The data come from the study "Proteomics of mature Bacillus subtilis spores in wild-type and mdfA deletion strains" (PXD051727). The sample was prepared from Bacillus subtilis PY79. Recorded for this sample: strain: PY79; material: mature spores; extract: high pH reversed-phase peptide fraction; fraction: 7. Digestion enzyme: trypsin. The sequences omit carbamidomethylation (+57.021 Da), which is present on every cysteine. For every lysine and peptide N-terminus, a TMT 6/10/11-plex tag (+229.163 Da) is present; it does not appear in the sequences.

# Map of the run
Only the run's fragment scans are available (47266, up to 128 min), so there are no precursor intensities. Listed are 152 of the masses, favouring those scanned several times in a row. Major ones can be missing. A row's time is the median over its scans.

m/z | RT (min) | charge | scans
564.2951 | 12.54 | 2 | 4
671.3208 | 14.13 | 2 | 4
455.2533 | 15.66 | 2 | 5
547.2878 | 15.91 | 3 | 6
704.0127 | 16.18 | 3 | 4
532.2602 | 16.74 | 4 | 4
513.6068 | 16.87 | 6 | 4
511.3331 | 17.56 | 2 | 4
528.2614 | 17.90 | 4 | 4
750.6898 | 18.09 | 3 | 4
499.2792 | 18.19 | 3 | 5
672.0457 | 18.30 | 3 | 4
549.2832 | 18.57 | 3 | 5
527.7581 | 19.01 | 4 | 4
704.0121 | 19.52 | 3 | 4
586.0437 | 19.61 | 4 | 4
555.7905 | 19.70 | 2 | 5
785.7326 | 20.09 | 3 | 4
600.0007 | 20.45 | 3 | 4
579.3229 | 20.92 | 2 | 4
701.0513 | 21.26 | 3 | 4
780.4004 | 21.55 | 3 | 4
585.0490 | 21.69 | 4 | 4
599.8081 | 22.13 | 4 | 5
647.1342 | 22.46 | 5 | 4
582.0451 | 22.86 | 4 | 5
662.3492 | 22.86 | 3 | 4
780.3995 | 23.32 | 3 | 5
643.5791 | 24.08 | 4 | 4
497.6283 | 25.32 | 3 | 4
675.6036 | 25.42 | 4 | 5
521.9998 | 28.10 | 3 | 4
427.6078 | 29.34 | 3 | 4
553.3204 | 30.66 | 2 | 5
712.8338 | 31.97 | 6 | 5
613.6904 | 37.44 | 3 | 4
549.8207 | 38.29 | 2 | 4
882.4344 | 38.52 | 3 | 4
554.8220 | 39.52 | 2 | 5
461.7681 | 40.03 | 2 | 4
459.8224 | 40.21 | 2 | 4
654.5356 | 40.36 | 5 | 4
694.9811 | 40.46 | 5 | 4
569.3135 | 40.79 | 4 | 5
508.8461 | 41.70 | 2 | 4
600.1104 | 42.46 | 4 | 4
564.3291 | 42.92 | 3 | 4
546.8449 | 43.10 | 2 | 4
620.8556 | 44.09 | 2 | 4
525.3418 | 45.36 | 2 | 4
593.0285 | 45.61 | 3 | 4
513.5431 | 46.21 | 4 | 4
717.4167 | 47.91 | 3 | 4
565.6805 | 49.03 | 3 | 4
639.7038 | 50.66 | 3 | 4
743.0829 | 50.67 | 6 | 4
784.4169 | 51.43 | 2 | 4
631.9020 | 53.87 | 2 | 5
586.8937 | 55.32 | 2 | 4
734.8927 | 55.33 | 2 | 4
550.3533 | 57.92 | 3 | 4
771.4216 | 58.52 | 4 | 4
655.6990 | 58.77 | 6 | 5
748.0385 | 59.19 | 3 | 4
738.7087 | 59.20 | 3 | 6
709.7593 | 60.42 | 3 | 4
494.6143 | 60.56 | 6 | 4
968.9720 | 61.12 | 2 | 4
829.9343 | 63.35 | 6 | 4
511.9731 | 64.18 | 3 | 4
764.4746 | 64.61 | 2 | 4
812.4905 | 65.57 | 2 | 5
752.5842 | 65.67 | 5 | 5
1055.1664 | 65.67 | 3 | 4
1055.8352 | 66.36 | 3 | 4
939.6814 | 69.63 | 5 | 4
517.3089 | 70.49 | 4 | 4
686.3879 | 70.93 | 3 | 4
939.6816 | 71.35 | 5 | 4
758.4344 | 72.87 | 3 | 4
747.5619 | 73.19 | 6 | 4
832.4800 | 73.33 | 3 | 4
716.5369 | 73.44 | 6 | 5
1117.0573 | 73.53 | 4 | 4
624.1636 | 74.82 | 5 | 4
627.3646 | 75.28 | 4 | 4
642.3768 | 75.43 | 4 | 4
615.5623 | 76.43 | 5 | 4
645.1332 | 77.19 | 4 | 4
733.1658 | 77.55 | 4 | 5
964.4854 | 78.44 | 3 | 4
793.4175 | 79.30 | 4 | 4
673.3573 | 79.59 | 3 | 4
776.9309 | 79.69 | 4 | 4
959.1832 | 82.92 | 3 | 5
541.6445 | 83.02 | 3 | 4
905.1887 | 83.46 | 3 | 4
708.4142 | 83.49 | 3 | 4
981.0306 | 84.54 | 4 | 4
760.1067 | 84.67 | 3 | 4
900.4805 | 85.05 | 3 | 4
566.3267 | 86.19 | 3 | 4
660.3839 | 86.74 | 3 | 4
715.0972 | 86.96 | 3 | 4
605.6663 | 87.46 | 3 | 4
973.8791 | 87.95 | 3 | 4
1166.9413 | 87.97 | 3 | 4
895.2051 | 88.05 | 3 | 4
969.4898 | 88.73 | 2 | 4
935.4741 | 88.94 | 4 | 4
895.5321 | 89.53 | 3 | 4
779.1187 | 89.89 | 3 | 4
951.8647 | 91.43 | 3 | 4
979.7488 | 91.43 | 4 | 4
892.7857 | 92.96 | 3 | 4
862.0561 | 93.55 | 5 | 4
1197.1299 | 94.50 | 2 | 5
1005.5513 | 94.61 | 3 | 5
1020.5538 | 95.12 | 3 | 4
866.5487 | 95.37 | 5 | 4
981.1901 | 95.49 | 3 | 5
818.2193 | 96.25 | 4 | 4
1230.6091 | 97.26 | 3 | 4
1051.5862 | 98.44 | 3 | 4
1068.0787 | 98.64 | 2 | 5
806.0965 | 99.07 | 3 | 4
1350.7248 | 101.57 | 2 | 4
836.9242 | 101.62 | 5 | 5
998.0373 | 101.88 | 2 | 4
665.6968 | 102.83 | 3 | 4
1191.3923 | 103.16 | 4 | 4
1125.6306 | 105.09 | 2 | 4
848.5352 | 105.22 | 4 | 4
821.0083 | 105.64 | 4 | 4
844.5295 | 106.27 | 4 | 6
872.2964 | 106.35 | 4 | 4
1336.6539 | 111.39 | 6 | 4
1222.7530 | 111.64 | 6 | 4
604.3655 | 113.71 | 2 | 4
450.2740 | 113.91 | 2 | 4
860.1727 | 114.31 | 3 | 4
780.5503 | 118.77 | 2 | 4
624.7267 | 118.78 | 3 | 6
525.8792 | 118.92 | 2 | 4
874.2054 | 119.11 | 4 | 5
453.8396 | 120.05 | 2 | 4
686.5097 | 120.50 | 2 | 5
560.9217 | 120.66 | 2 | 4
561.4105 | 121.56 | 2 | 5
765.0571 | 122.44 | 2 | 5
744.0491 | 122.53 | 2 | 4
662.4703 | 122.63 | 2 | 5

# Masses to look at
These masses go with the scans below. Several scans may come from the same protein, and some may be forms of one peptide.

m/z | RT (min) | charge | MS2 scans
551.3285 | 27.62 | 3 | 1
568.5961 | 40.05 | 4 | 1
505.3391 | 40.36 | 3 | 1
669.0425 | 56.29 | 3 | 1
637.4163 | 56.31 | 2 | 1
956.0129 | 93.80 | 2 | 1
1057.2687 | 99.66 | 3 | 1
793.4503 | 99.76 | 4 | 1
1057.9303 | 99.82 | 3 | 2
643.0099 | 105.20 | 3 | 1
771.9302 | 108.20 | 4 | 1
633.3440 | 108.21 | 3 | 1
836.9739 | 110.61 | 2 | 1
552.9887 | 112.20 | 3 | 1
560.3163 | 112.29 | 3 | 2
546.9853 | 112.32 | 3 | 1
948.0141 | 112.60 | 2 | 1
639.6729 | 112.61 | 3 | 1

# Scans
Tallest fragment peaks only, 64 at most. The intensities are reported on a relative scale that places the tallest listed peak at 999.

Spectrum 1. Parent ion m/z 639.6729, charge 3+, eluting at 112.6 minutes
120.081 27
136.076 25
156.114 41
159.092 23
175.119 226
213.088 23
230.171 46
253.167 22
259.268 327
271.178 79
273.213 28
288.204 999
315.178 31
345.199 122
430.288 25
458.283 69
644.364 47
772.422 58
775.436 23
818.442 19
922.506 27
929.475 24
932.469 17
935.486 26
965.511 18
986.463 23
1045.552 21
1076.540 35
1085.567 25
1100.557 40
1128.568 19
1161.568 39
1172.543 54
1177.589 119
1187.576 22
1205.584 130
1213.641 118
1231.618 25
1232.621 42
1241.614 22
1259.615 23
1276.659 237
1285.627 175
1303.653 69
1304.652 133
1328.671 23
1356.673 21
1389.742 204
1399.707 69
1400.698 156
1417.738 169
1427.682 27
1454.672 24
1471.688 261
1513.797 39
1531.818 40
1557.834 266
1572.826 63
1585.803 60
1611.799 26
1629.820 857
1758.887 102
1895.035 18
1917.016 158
Candidate peptides: no reliable match

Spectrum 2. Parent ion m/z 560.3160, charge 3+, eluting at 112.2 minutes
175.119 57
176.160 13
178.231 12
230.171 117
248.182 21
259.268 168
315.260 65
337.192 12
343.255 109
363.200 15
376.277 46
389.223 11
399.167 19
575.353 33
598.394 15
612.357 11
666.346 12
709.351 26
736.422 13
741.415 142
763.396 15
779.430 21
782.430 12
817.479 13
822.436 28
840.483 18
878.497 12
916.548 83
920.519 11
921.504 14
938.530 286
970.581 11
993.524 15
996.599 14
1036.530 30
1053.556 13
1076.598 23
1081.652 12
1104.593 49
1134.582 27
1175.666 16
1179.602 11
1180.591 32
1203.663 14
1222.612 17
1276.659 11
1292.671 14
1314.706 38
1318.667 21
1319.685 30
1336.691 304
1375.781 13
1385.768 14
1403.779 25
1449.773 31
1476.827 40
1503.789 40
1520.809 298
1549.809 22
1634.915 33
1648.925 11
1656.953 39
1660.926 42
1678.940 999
Candidate peptides:
  IPWDVLEVISTR with a sodium ion in place of a proton (+21.982 Da) (unlocalised): 90%
Ion assignments: 175.119 is y1, 230.171 is cleaved tag, 315.260 is a1, 343.255 is b1, 363.200 is y3, 399.167 is internal-PWD, 575.353 is y5, 598.394 is a3, 709.351 is y6-NH3, 741.415 is b4, 822.436 is y7-NH3, 840.483 is b5, 920.519 is y8-H2O, 921.504 is y8-NH3, 938.530 is y8, 1036.530 is y9-NH3, 1053.556 is y9, 1076.598 is a7, 1104.593 is b7, 1175.666 is a8, 1203.663 is b8, 1222.612 is y10-NH3, 1336.691 is y11, 1375.781 is a10, 1385.768 is b10-H2O, 1403.779 is b10, 1678.940 is parent

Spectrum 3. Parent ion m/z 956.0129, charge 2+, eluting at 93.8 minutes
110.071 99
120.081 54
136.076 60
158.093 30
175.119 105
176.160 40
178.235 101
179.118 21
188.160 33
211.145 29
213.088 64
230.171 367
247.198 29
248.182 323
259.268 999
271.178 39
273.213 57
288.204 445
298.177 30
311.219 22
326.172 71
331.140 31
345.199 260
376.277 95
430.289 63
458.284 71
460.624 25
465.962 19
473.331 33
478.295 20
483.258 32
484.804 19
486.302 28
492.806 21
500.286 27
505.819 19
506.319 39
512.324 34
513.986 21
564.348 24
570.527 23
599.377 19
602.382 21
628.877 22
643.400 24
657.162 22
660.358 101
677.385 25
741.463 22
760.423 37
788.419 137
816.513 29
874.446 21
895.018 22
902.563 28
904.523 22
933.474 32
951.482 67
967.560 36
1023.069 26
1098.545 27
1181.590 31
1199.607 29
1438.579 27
Candidate peptides:
  DIW(ox)QYFTVLPDIR: 90%
Ion assignments: 120.081 is imm. F, 136.076 is imm. Y, 158.093 is y1-NH3, 175.119 is y1, 230.171 is cleaved tag, 271.178 is y2-NH3, 288.204 is y2, 326.172 is internal-LPD, 345.199 is b1, 430.289 is a2, 458.284 is b2, 483.258 is y4-NH3, 500.286 is y4, 660.358 is b3, 760.423 is a4, 788.419 is b4, 933.474 is b5-H2O, 951.482 is b5, 1098.545 is b6, 1181.590 is b7-H2O, 1199.607 is b7

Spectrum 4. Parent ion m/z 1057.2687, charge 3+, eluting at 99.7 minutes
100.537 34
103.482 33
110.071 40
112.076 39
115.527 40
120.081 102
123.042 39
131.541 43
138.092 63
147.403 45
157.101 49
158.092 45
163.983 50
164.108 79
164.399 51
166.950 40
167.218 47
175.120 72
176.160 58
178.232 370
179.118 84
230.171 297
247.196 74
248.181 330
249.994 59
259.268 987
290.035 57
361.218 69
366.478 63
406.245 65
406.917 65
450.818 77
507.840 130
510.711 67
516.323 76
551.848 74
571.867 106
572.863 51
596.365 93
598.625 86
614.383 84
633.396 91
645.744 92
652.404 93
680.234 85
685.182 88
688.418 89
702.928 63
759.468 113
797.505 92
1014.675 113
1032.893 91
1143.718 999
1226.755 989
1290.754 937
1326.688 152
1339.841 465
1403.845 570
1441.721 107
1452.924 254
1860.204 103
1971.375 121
Candidate peptides:
  TKLVNEM(ox)ILVLDFGSQYNQLITR: 90%
Ion assignments: 120.081 is imm. F, 158.092 is y1-NH3, 175.120 is y1, 230.171 is cleaved tag, 450.818 is b4^2, 507.840 is b5^2, 1014.675 is b5, 1143.718 is b6, 1226.755 is b7-CH4SO, 1290.754 is b7, 1326.688 is y11, 1339.841 is b8-CH4SO, 1403.845 is b8, 1441.721 is y12, 1452.924 is b9-CH4SO

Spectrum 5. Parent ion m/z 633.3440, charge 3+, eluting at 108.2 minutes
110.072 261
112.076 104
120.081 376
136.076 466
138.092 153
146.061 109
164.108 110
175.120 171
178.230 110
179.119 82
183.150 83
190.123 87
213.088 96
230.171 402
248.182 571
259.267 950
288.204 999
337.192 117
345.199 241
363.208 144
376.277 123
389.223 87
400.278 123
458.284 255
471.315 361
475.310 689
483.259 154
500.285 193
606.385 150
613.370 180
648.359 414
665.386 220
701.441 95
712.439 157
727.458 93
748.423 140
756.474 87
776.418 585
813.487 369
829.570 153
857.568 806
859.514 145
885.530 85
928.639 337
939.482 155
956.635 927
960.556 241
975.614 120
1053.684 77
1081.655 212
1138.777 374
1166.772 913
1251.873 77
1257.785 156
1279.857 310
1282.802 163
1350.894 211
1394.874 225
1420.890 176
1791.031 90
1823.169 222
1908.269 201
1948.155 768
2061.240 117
Candidate peptides:
  DIWQ(deam)YFTVLPDIR selected as M+2: 80%
  DIWQYFTVLPDIR selected as M+3: 10%
The 1 Da shift has two readings: isotope or deamidation.
Ion assignments under the best match: 120.081 is imm. F, 136.076 is imm. Y, 175.120 is y1, 230.171 is cleaved tag, 288.204 is y2, 345.199 is b1, 458.284 is b2, 483.259 is y4-NH3, 500.285 is y4, 613.370 is y5, 712.439 is y6, 776.418 is y12^2, 813.487 is y7, 960.556 is y8

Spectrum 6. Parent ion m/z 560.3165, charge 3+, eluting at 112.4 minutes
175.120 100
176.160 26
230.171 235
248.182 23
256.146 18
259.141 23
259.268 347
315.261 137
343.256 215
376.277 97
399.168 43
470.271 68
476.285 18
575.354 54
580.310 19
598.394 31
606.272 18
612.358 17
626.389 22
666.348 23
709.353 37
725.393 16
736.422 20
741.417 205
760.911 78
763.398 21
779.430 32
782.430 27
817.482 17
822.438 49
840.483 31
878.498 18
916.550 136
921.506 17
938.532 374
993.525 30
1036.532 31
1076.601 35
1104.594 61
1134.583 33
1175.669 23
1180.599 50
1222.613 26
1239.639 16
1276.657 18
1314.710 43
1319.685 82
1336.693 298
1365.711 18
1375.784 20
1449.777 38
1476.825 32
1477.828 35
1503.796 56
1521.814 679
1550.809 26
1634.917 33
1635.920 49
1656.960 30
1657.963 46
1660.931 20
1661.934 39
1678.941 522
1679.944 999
Same precursor as scan 2 and at about the same time. Shared peaks include scan 2's b1, b4, b5, b7, y1, y5, y8 and y11.
Candidate peptides:
  IPWDVLEVISTR plus a sodium ion in place of a proton (+21.982 Da), site not determined: 90%
Ion assignments: 175.120 is y1, 230.171 is cleaved tag, 259.141 is y2-NH3, 315.261 is a1, 343.256 is b1, 399.168 is internal-PWD, 476.285 is y4, 575.354 is y5, 598.394 is a3, 626.389 is b3, 709.353 is y6-NH3, 741.417 is b4, 822.438 is y7-NH3, 840.483 is b5, 921.506 is y8-NH3, 938.532 is y8, 1036.532 is y9-NH3, 1076.601 is a7, 1104.594 is b7, 1222.613 is y10-NH3, 1239.639 is y10, 1336.693 is y11, 1678.941 is parent, 1679.944 is parent M+1

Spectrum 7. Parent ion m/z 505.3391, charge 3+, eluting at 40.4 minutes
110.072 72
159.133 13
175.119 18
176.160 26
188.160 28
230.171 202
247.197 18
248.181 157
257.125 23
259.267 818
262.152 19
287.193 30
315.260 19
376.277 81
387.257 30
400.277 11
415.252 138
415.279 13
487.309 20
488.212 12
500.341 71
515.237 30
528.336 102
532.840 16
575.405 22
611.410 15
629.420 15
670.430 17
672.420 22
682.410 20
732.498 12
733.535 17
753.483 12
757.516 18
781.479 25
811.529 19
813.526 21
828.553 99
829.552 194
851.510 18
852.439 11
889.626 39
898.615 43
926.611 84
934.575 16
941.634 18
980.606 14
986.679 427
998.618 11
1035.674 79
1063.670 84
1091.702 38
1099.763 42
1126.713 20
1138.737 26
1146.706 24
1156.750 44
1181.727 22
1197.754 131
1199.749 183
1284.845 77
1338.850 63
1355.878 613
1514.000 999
Candidate peptides:
  GQIPGVKK: 99%
Ion assignments: 230.171 is cleaved tag, 287.193 is b1, 376.277 is y1, 387.257 is a2, 415.252 is b2, 500.341 is a3, 528.336 is b3, 682.410 is b5, 733.535 is y2, 753.483 is a6, 781.479 is b6, 889.626 is y4, 986.679 is y5, 1099.763 is y6, 1138.737 is b7, 1514.000 is parent

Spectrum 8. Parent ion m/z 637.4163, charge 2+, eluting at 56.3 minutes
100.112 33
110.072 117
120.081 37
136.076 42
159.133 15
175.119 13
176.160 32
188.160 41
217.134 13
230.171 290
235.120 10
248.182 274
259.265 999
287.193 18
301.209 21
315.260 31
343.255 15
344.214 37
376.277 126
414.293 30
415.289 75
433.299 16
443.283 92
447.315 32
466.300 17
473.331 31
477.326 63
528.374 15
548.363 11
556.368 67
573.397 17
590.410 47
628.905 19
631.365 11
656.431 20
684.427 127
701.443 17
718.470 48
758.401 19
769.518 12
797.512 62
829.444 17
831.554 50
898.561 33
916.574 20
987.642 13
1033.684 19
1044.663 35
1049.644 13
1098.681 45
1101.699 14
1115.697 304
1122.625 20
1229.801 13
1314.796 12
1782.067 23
Candidate peptides:
  GGVLQLTK: 99%
Ion assignments: 230.171 is cleaved tag, 287.193 is b1, 344.214 is b2, 376.277 is y1, 415.289 is a3, 443.283 is b3, 477.326 is y2, 528.374 is a4, 556.368 is b4, 590.410 is y3, 628.905 is parent-NH3^2, 656.431 is a5, 684.427 is b5, 701.443 is y4-NH3, 718.470 is y4, 769.518 is a6, 797.512 is b6, 831.554 is y5, 898.561 is b7, 987.642 is y7

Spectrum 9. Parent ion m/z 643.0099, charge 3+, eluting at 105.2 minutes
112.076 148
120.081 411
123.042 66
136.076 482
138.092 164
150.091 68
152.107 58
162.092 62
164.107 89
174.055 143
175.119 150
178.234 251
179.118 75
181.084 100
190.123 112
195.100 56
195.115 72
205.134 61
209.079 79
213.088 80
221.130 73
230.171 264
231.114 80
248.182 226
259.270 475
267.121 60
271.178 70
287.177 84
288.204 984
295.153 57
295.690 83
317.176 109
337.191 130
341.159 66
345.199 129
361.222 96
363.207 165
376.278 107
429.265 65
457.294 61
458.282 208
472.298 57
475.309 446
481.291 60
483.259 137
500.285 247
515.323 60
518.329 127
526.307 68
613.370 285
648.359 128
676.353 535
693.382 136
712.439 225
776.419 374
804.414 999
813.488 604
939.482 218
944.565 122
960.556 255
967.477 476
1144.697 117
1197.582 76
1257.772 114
Against scan 3, the neutral mass is about 16.00 Da heavier. Shared peaks include that scan's b1, b2, y1, y2 and y4. Shifted by that mass: that scan's b3 to 676.353, b4 to 804.414, b5 to 967.477.
Candidate peptides:
  DIW(diox)QYFTVLPDIR: 90%
Ion assignments: 120.081 is imm. F, 136.076 is imm. Y, 175.119 is y1, 213.088 is internal-PD, 230.171 is cleaved tag, 271.178 is y2-NH3, 288.204 is y2, 345.199 is b1, 458.282 is b2, 483.259 is y4-NH3, 500.285 is y4, 613.370 is y5, 648.359 is a3, 676.353 is b3, 712.439 is y6, 776.419 is a4, 804.414 is b4, 813.488 is y7, 939.482 is a5, 960.556 is y8, 967.477 is b5, 1197.582 is b7-H2O

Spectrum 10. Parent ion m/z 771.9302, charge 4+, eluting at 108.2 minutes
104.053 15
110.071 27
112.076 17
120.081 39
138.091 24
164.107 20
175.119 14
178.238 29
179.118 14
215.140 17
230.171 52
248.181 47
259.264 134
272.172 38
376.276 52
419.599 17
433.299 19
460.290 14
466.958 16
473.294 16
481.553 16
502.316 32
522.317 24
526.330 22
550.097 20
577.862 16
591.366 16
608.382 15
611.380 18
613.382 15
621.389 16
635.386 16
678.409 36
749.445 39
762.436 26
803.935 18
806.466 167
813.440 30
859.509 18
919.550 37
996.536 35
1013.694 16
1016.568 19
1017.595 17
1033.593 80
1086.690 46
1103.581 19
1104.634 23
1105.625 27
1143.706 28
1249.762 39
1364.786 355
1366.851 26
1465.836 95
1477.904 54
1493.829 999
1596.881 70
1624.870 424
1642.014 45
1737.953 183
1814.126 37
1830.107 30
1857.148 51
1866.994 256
Candidate peptides:
  KLEGISYDEMLELANLGAGVLHPR selected as M+1: 99%
Ion assignments: 104.053 is imm. M, 110.071 is imm. H, 175.119 is y1, 230.171 is cleaved tag, 272.172 is y2, 522.317 is y4, 621.389 is y5, 678.409 is y6, 749.445 is y7, 803.935 is b10-H2O^2, 806.466 is y8, 919.550 is y9, 1016.568 is y10-NH3, 1033.593 is y10, 1086.690 is b6, 1104.634 is y11, 1249.762 is b7, 1364.786 is b8, 1465.836 is a9, 1493.829 is b9, 1596.881 is a10, 1624.870 is b10, 1737.953 is b11, 1866.994 is b12

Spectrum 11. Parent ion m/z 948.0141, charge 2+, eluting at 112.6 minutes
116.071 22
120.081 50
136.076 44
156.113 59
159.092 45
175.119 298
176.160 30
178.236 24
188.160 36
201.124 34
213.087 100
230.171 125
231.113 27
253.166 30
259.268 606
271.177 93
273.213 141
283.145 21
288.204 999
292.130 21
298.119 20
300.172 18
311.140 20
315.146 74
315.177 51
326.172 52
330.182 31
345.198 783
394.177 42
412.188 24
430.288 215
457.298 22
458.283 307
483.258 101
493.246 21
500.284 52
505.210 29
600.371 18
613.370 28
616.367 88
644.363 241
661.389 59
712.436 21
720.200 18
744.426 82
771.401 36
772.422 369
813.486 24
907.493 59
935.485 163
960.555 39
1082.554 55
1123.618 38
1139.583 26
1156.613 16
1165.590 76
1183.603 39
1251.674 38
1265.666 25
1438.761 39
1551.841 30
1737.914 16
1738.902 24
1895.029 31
Against scan 3, the neutral mass is about 16.00 Da lighter. The peaks in common include that scan's b1, b2, y1, y2 and y4. Moved by the same mass: scan 3's b3 to 644.363, b4 to 772.422, b5 to 935.485, b6 to 1082.554, b7 to 1183.603.
Candidate peptides:
  DIWQYFTVLPDIR: 99%
Ion assignments: 120.081 is imm. F, 136.076 is imm. Y, 159.092 is imm. W, 175.119 is y1, 201.124 is internal-TV, 213.087 is internal-PD, 230.171 is cleaved tag, 271.177 is y2-NH3, 283.145 is internal-YF-CO, 288.204 is y2, 292.130 is internal-QY, 300.172 is internal-IW, 311.140 is internal-YF, 315.146 is internal-WQ, 326.172 is internal-LPD, 345.198 is b1, 394.177 is internal-YFT-H2O, 412.188 is internal-YFT, 430.288 is a2, 458.283 is b2, 483.258 is y4-NH3, 500.284 is y4, 613.370 is y5, 616.367 is a3, 644.363 is b3, 712.436 is y6, 744.426 is a4, 772.422 is b4, 813.486 is y7, 907.493 is a5, 935.485 is b5, 960.555 is y8, 1082.554 is b6, 1123.618 is y9, 1165.590 is b7-H2O, 1183.603 is b7, 1251.674 is y10, 1895.029 is parent

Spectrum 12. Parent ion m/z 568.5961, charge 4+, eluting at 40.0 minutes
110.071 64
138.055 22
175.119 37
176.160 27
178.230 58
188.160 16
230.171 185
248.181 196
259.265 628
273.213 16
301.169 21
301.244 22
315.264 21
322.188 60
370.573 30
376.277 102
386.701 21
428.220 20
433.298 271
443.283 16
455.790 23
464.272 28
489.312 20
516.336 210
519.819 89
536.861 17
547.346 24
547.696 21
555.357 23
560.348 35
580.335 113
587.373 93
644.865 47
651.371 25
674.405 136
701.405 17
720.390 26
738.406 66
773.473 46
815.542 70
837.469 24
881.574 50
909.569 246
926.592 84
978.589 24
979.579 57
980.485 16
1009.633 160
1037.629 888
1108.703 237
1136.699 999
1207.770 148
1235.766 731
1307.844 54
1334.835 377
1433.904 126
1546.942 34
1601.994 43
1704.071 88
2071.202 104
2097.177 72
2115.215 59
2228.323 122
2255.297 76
Candidate peptides:
  QKGHQVVVVVSAM(ox)GK selected as M+1: 99%
Ion assignments: 110.071 is imm. H, 230.171 is cleaved tag, 376.277 is y1, 433.298 is y2, 516.336 is y3-CH4SO, 580.335 is y3, 587.373 is y4-CH4SO, 651.371 is y4, 674.405 is y5-CH4SO, 720.390 is y5-H2O, 738.406 is y5, 773.473 is y6-CH4SO, 837.469 is y6, 881.574 is a4, 909.569 is b4, 1009.633 is a5, 1037.629 is b5, 1108.703 is a6, 1136.699 is b6, 1207.770 is a7, 1235.766 is b7, 1334.835 is b8, 1433.904 is b9, 1601.994 is b11-H2O

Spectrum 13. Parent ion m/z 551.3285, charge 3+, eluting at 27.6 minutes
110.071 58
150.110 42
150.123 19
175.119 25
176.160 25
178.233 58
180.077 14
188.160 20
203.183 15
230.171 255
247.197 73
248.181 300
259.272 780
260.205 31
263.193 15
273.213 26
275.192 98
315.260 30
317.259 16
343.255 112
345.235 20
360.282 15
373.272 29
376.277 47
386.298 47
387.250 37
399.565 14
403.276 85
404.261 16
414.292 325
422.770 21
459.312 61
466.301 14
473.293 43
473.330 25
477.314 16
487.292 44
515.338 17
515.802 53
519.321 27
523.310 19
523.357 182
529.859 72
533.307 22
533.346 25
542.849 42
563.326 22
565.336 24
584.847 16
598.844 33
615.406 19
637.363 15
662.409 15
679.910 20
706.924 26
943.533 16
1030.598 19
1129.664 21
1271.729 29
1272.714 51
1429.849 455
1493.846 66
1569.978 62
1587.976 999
Candidate peptides:
  KGEAEGVM(ox)K: 90%
Ion assignments: 230.171 is cleaved tag, 376.277 is y1, 387.250 is b3^2, 422.770 is b4^2, 459.312 is y2-CH4SO, 487.292 is b5^2, 515.802 is b6^2, 523.310 is y2, 565.336 is b7^2, 615.406 is y4-CH4SO, 1030.598 is b6, 1129.664 is b7

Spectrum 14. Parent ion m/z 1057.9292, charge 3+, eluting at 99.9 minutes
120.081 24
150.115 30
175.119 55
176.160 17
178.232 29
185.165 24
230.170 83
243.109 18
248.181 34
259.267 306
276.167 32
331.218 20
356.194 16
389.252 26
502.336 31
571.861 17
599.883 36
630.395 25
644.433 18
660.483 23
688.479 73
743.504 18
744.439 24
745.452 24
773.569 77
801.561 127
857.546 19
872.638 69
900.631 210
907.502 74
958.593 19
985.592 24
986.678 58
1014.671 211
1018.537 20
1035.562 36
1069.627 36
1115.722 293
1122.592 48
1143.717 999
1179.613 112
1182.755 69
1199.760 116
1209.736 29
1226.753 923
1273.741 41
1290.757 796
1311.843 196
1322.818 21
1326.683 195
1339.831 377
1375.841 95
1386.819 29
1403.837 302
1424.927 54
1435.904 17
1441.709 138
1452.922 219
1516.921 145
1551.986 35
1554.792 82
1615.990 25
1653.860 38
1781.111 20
Candidate peptides:
  TKLVNEM(ox)ILVLDFGSQYNQLITR selected as M+2: 99%
Ion assignments: 120.081 is imm. F, 175.119 is y1, 230.170 is cleaved tag, 243.109 is internal-NQ, 276.167 is y2, 331.218 is b1, 356.194 is internal-NQL, 389.252 is y3, 502.336 is y4, 630.395 is y5, 660.483 is a2, 688.479 is b2, 744.439 is y6, 773.569 is a3, 801.561 is b3, 872.638 is a4, 900.631 is b4, 907.502 is y7, 986.678 is a5, 1014.671 is b5, 1018.537 is y8-NH3, 1035.562 is y8, 1115.722 is a6, 1122.592 is y9, 1143.717 is b6, 1179.613 is y10, 1226.753 is b7-CH4SO, 1290.757 is b7, 1326.683 is y11, 1339.831 is b8-CH4SO, 1375.841 is a8, 1386.819 is b8-NH3, 1403.837 is b8, 1441.709 is y12, 1452.922 is b9-CH4SO, 1516.921 is b9, 1551.986 is b10-CH4SO, 1554.792 is y13, 1615.990 is b10, 1653.860 is y14

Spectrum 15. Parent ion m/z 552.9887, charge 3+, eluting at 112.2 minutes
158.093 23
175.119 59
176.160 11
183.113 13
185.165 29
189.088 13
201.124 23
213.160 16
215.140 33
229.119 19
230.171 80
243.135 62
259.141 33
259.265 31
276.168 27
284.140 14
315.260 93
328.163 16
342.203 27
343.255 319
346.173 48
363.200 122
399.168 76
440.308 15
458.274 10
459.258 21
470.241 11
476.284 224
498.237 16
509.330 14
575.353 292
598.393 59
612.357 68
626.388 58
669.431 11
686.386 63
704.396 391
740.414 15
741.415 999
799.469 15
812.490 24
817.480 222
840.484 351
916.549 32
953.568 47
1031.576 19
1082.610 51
Against scan 2, this peptide measures about 21.98 Da lighter. The peaks in common include scan 2's b1, b4, b5, y1, y3 and y5. Moved by the same mass: scan 2's b7 to 1082.610, y8 to 916.549, y9 to 1031.576.
Candidate peptides:
  IPWDVLEVISTR: 99%
Ion assignments: 158.093 is y1-NH3, 175.119 is y1, 183.113 is internal-IS-H2O, 185.165 is internal-VL-CO, 189.088 is internal-ST, 201.124 is internal-IS, 213.160 is internal-VL, 215.140 is internal-LE-CO, 229.119 is internal-EV, 230.171 is cleaved tag, 243.135 is internal-LE, 259.141 is y2-NH3, 276.168 is y2, 284.140 is internal-PW, 315.260 is a1, 342.203 is internal-VLE, 343.255 is b1, 346.173 is y3-NH3, 363.200 is y3, 399.168 is internal-PWD, 440.308 is b2, 458.274 is y4-H2O, 459.258 is y4-NH3, 476.284 is y4, 498.237 is internal-PWDV, 575.353 is y5, 598.393 is a3, 626.388 is b3, 686.386 is y6-H2O, 704.396 is y6, 741.415 is b4, 799.469 is y7-H2O, 812.490 is a5, 817.480 is y7, 840.484 is b5, 916.549 is y8, 953.568 is b6, 1031.576 is y9, 1082.610 is b7

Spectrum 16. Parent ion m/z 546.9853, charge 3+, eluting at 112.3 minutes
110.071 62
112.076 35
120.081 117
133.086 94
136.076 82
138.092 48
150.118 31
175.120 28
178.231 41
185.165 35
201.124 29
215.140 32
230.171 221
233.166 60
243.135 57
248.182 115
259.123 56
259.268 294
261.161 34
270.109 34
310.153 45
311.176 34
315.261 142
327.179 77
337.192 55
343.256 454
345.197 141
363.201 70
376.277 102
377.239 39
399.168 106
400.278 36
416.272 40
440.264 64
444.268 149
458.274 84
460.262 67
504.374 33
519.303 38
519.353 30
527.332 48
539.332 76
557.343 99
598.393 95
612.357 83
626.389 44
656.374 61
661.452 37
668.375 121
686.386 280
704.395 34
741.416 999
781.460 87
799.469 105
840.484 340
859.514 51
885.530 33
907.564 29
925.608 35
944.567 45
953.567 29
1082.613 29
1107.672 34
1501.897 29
Candidate peptides:
  IPWDVLEVIS(-h2o)TR: 50%
  IPWDVLEVIST(-h2o)R: 35%
Same sequence; the site is what is uncertain.
Ion assignments under the best match: 175.120 is y1, 215.140 is internal-LE-CO, 230.171 is cleaved tag, 243.135 is internal-LE, 315.261 is a1, 327.179 is y3-H2O, 343.256 is b1, 399.168 is internal-PWD, 440.264 is y4-H2O, 458.274 is y4, 539.332 is y5-H2O, 557.343 is y5, 598.393 is a3, 626.389 is b3, 668.375 is y6-H2O, 686.386 is y6, 741.416 is b4, 781.460 is y7-H2O, 799.469 is y7, 840.484 is b5, 953.567 is b6, 1082.613 is b7

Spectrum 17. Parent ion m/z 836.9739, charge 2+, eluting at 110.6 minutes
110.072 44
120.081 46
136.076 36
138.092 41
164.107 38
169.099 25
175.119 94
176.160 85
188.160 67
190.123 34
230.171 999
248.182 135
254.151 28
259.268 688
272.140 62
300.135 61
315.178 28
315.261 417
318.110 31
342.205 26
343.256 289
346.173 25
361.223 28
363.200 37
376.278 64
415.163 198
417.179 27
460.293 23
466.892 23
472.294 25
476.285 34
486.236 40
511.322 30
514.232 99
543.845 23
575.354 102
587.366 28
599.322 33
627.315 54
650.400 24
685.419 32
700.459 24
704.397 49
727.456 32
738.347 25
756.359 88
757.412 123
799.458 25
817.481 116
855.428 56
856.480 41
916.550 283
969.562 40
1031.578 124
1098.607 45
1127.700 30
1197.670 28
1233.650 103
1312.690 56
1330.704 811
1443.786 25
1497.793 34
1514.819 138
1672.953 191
Relative to scan 15, the neutral mass is about 15.99 Da heavier. Recurring here: scan 15's y1, y3, y4, y5, y6, y7, y8 and y9. Moved by the same mass: that scan's b4 to 757.412, b5 to 856.480, b6 to 969.562, b7 to 1098.607.
Candidate peptides:
  IPW(ox)DVLEVISTR: 75%
Ion assignments: 175.119 is y1, 230.171 is cleaved tag, 272.140 is internal-PW(ox)-CO, 300.135 is internal-PW(ox), 315.261 is a1, 318.110 is internal-W(ox)D, 342.205 is internal-VLE, 343.256 is b1, 346.173 is y3-NH3, 363.200 is y3, 415.163 is internal-PW(ox)D, 417.179 is internal-W(ox)DV, 476.285 is y4, 514.232 is internal-PW(ox)DV, 575.354 is y5, 627.315 is internal-PW(ox)DVL, 704.397 is y6, 756.359 is internal-PW(ox)DVLE, 757.412 is b4, 817.481 is y7, 856.480 is b5, 916.550 is y8, 969.562 is b6, 1031.578 is y9, 1098.607 is b7, 1197.670 is b8, 1233.650 is y10, 1312.690 is y11-H2O, 1330.704 is y11, 1672.953 is parent

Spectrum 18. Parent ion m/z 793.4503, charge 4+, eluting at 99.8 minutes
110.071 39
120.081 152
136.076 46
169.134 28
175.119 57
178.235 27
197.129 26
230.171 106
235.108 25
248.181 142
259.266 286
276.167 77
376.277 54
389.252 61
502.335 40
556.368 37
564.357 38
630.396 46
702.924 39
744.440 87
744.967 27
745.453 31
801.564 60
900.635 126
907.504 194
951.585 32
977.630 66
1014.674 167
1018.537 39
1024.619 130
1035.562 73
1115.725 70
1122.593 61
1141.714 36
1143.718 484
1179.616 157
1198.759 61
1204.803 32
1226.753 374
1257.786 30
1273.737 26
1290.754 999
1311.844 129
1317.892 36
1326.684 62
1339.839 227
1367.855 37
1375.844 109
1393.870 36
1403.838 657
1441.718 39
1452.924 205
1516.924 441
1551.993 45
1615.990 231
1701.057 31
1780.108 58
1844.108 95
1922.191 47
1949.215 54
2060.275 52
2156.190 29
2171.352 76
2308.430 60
Candidate peptides:
  TKLVNEM(ox)ILVLDFGSQYNQLITR selected as M+1: 99%
Ion assignments: 120.081 is imm. F, 136.076 is imm. Y, 175.119 is y1, 230.171 is cleaved tag, 276.167 is y2, 389.252 is y3, 502.335 is y4, 630.396 is y5, 744.440 is y6, 801.564 is b3, 900.635 is b4, 907.504 is y7, 1014.674 is b5, 1018.537 is y8-NH3, 1035.562 is y8, 1115.725 is a6, 1122.593 is y9, 1143.718 is b6, 1179.616 is y10, 1226.753 is b7-CH4SO, 1273.737 is b7-NH3, 1290.754 is b7, 1326.684 is y11, 1339.839 is b8-CH4SO, 1375.844 is a8, 1403.838 is b8, 1441.718 is y12, 1452.924 is b9-CH4SO, 1516.924 is b9, 1551.993 is b10-CH4SO, 1615.990 is b10, 1780.108 is b12-CH4SO, 1844.108 is b12

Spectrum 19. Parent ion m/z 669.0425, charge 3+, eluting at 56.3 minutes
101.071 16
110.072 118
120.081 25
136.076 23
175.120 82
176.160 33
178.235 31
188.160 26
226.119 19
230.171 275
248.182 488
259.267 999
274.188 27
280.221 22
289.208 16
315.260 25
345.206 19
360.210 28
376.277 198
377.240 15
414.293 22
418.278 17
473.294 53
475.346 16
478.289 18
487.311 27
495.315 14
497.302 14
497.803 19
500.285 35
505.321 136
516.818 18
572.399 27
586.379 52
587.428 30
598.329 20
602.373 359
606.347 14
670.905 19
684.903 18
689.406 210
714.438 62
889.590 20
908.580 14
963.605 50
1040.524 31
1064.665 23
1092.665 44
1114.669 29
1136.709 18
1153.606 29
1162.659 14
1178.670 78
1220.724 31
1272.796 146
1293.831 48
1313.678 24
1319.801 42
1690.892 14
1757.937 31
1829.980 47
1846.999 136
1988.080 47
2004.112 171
Candidate peptides:
  KWYGVQFHPEVR selected as M+1: 70%
Ion assignments: 101.071 is imm. Q, 110.072 is imm. H, 120.081 is imm. F, 136.076 is imm. Y, 175.120 is y1, 230.171 is cleaved tag, 274.188 is y2, 497.302 is b4^2, 497.803 is b4^2 M+1, 500.285 is y4, 587.428 is b1, 908.580 is a3, 1064.665 is a5, 1092.665 is b5, 1220.724 is b6

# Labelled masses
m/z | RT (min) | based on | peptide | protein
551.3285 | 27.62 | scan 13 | KGEAEGVM(ox)K | guaA
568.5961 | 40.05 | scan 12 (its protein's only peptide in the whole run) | QKGHQVVVVVSAM(ox)GK selected as M+1 | lysC (rests on one peptide)
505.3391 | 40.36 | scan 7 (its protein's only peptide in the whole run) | GQIPGVKK | rpsN1 (or a close relative) (rests on one peptide)
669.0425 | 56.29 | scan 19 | KWYGVQFHPEVR selected as M+1 (uncertain) | guaA, if the peptide is right
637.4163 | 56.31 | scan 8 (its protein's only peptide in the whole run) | GGVLQLTK | bacC (rests on one peptide)
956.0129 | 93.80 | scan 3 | DIW(ox)QYFTVLPDIR | guaA
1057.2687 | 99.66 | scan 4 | TKLVNEM(ox)ILVLDFGSQYNQLITR | guaA
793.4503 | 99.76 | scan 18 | TKLVNEM(ox)ILVLDFGSQYNQLITR selected as M+1 | guaA
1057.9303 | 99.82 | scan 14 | TKLVNEM(ox)ILVLDFGSQYNQLITR selected as M+2 | guaA
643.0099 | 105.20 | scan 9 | DIW(diox)QYFTVLPDIR | guaA
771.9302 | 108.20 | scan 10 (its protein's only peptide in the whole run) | KLEGISYDEMLELANLGAGVLHPR selected as M+1 | lysC (rests on one peptide)
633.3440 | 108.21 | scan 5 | DIWQ(deam)YFTVLPDIR selected as M+2 (uncertain) | guaA
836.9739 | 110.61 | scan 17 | IPW(ox)DVLEVISTR (uncertain) | guaA, if the peptide is right
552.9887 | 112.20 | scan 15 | IPWDVLEVISTR | guaA
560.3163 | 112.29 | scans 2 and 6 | IPWDVLEVISTR with a sodium ion in place of a proton (+21.982 Da); the site is not settled | guaA
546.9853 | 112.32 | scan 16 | IPWDVLEVIS(-h2o)TR (site uncertain) | guaA
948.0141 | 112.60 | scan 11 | DIWQYFTVLPDIR | guaA
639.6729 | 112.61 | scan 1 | not assigned | -

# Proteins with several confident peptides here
- Scans 2, 3, 4, 5, 6, 9, 11, 13, 14, 15, 16 and 18: 4 peptides of GMP synthase [glutamine-hydrolyzing] (guaA, P29727). These scans cover residues 2-24, 258-266, 431-443 and 476-487 of its 513 residues. Scans 17 and 19 may belong here too.
- Scans 10 and 12: 2 peptides of Aspartokinase 2 (lysC, P08495). These scans cover residues 31-45 and 191-214 of its 408 residues.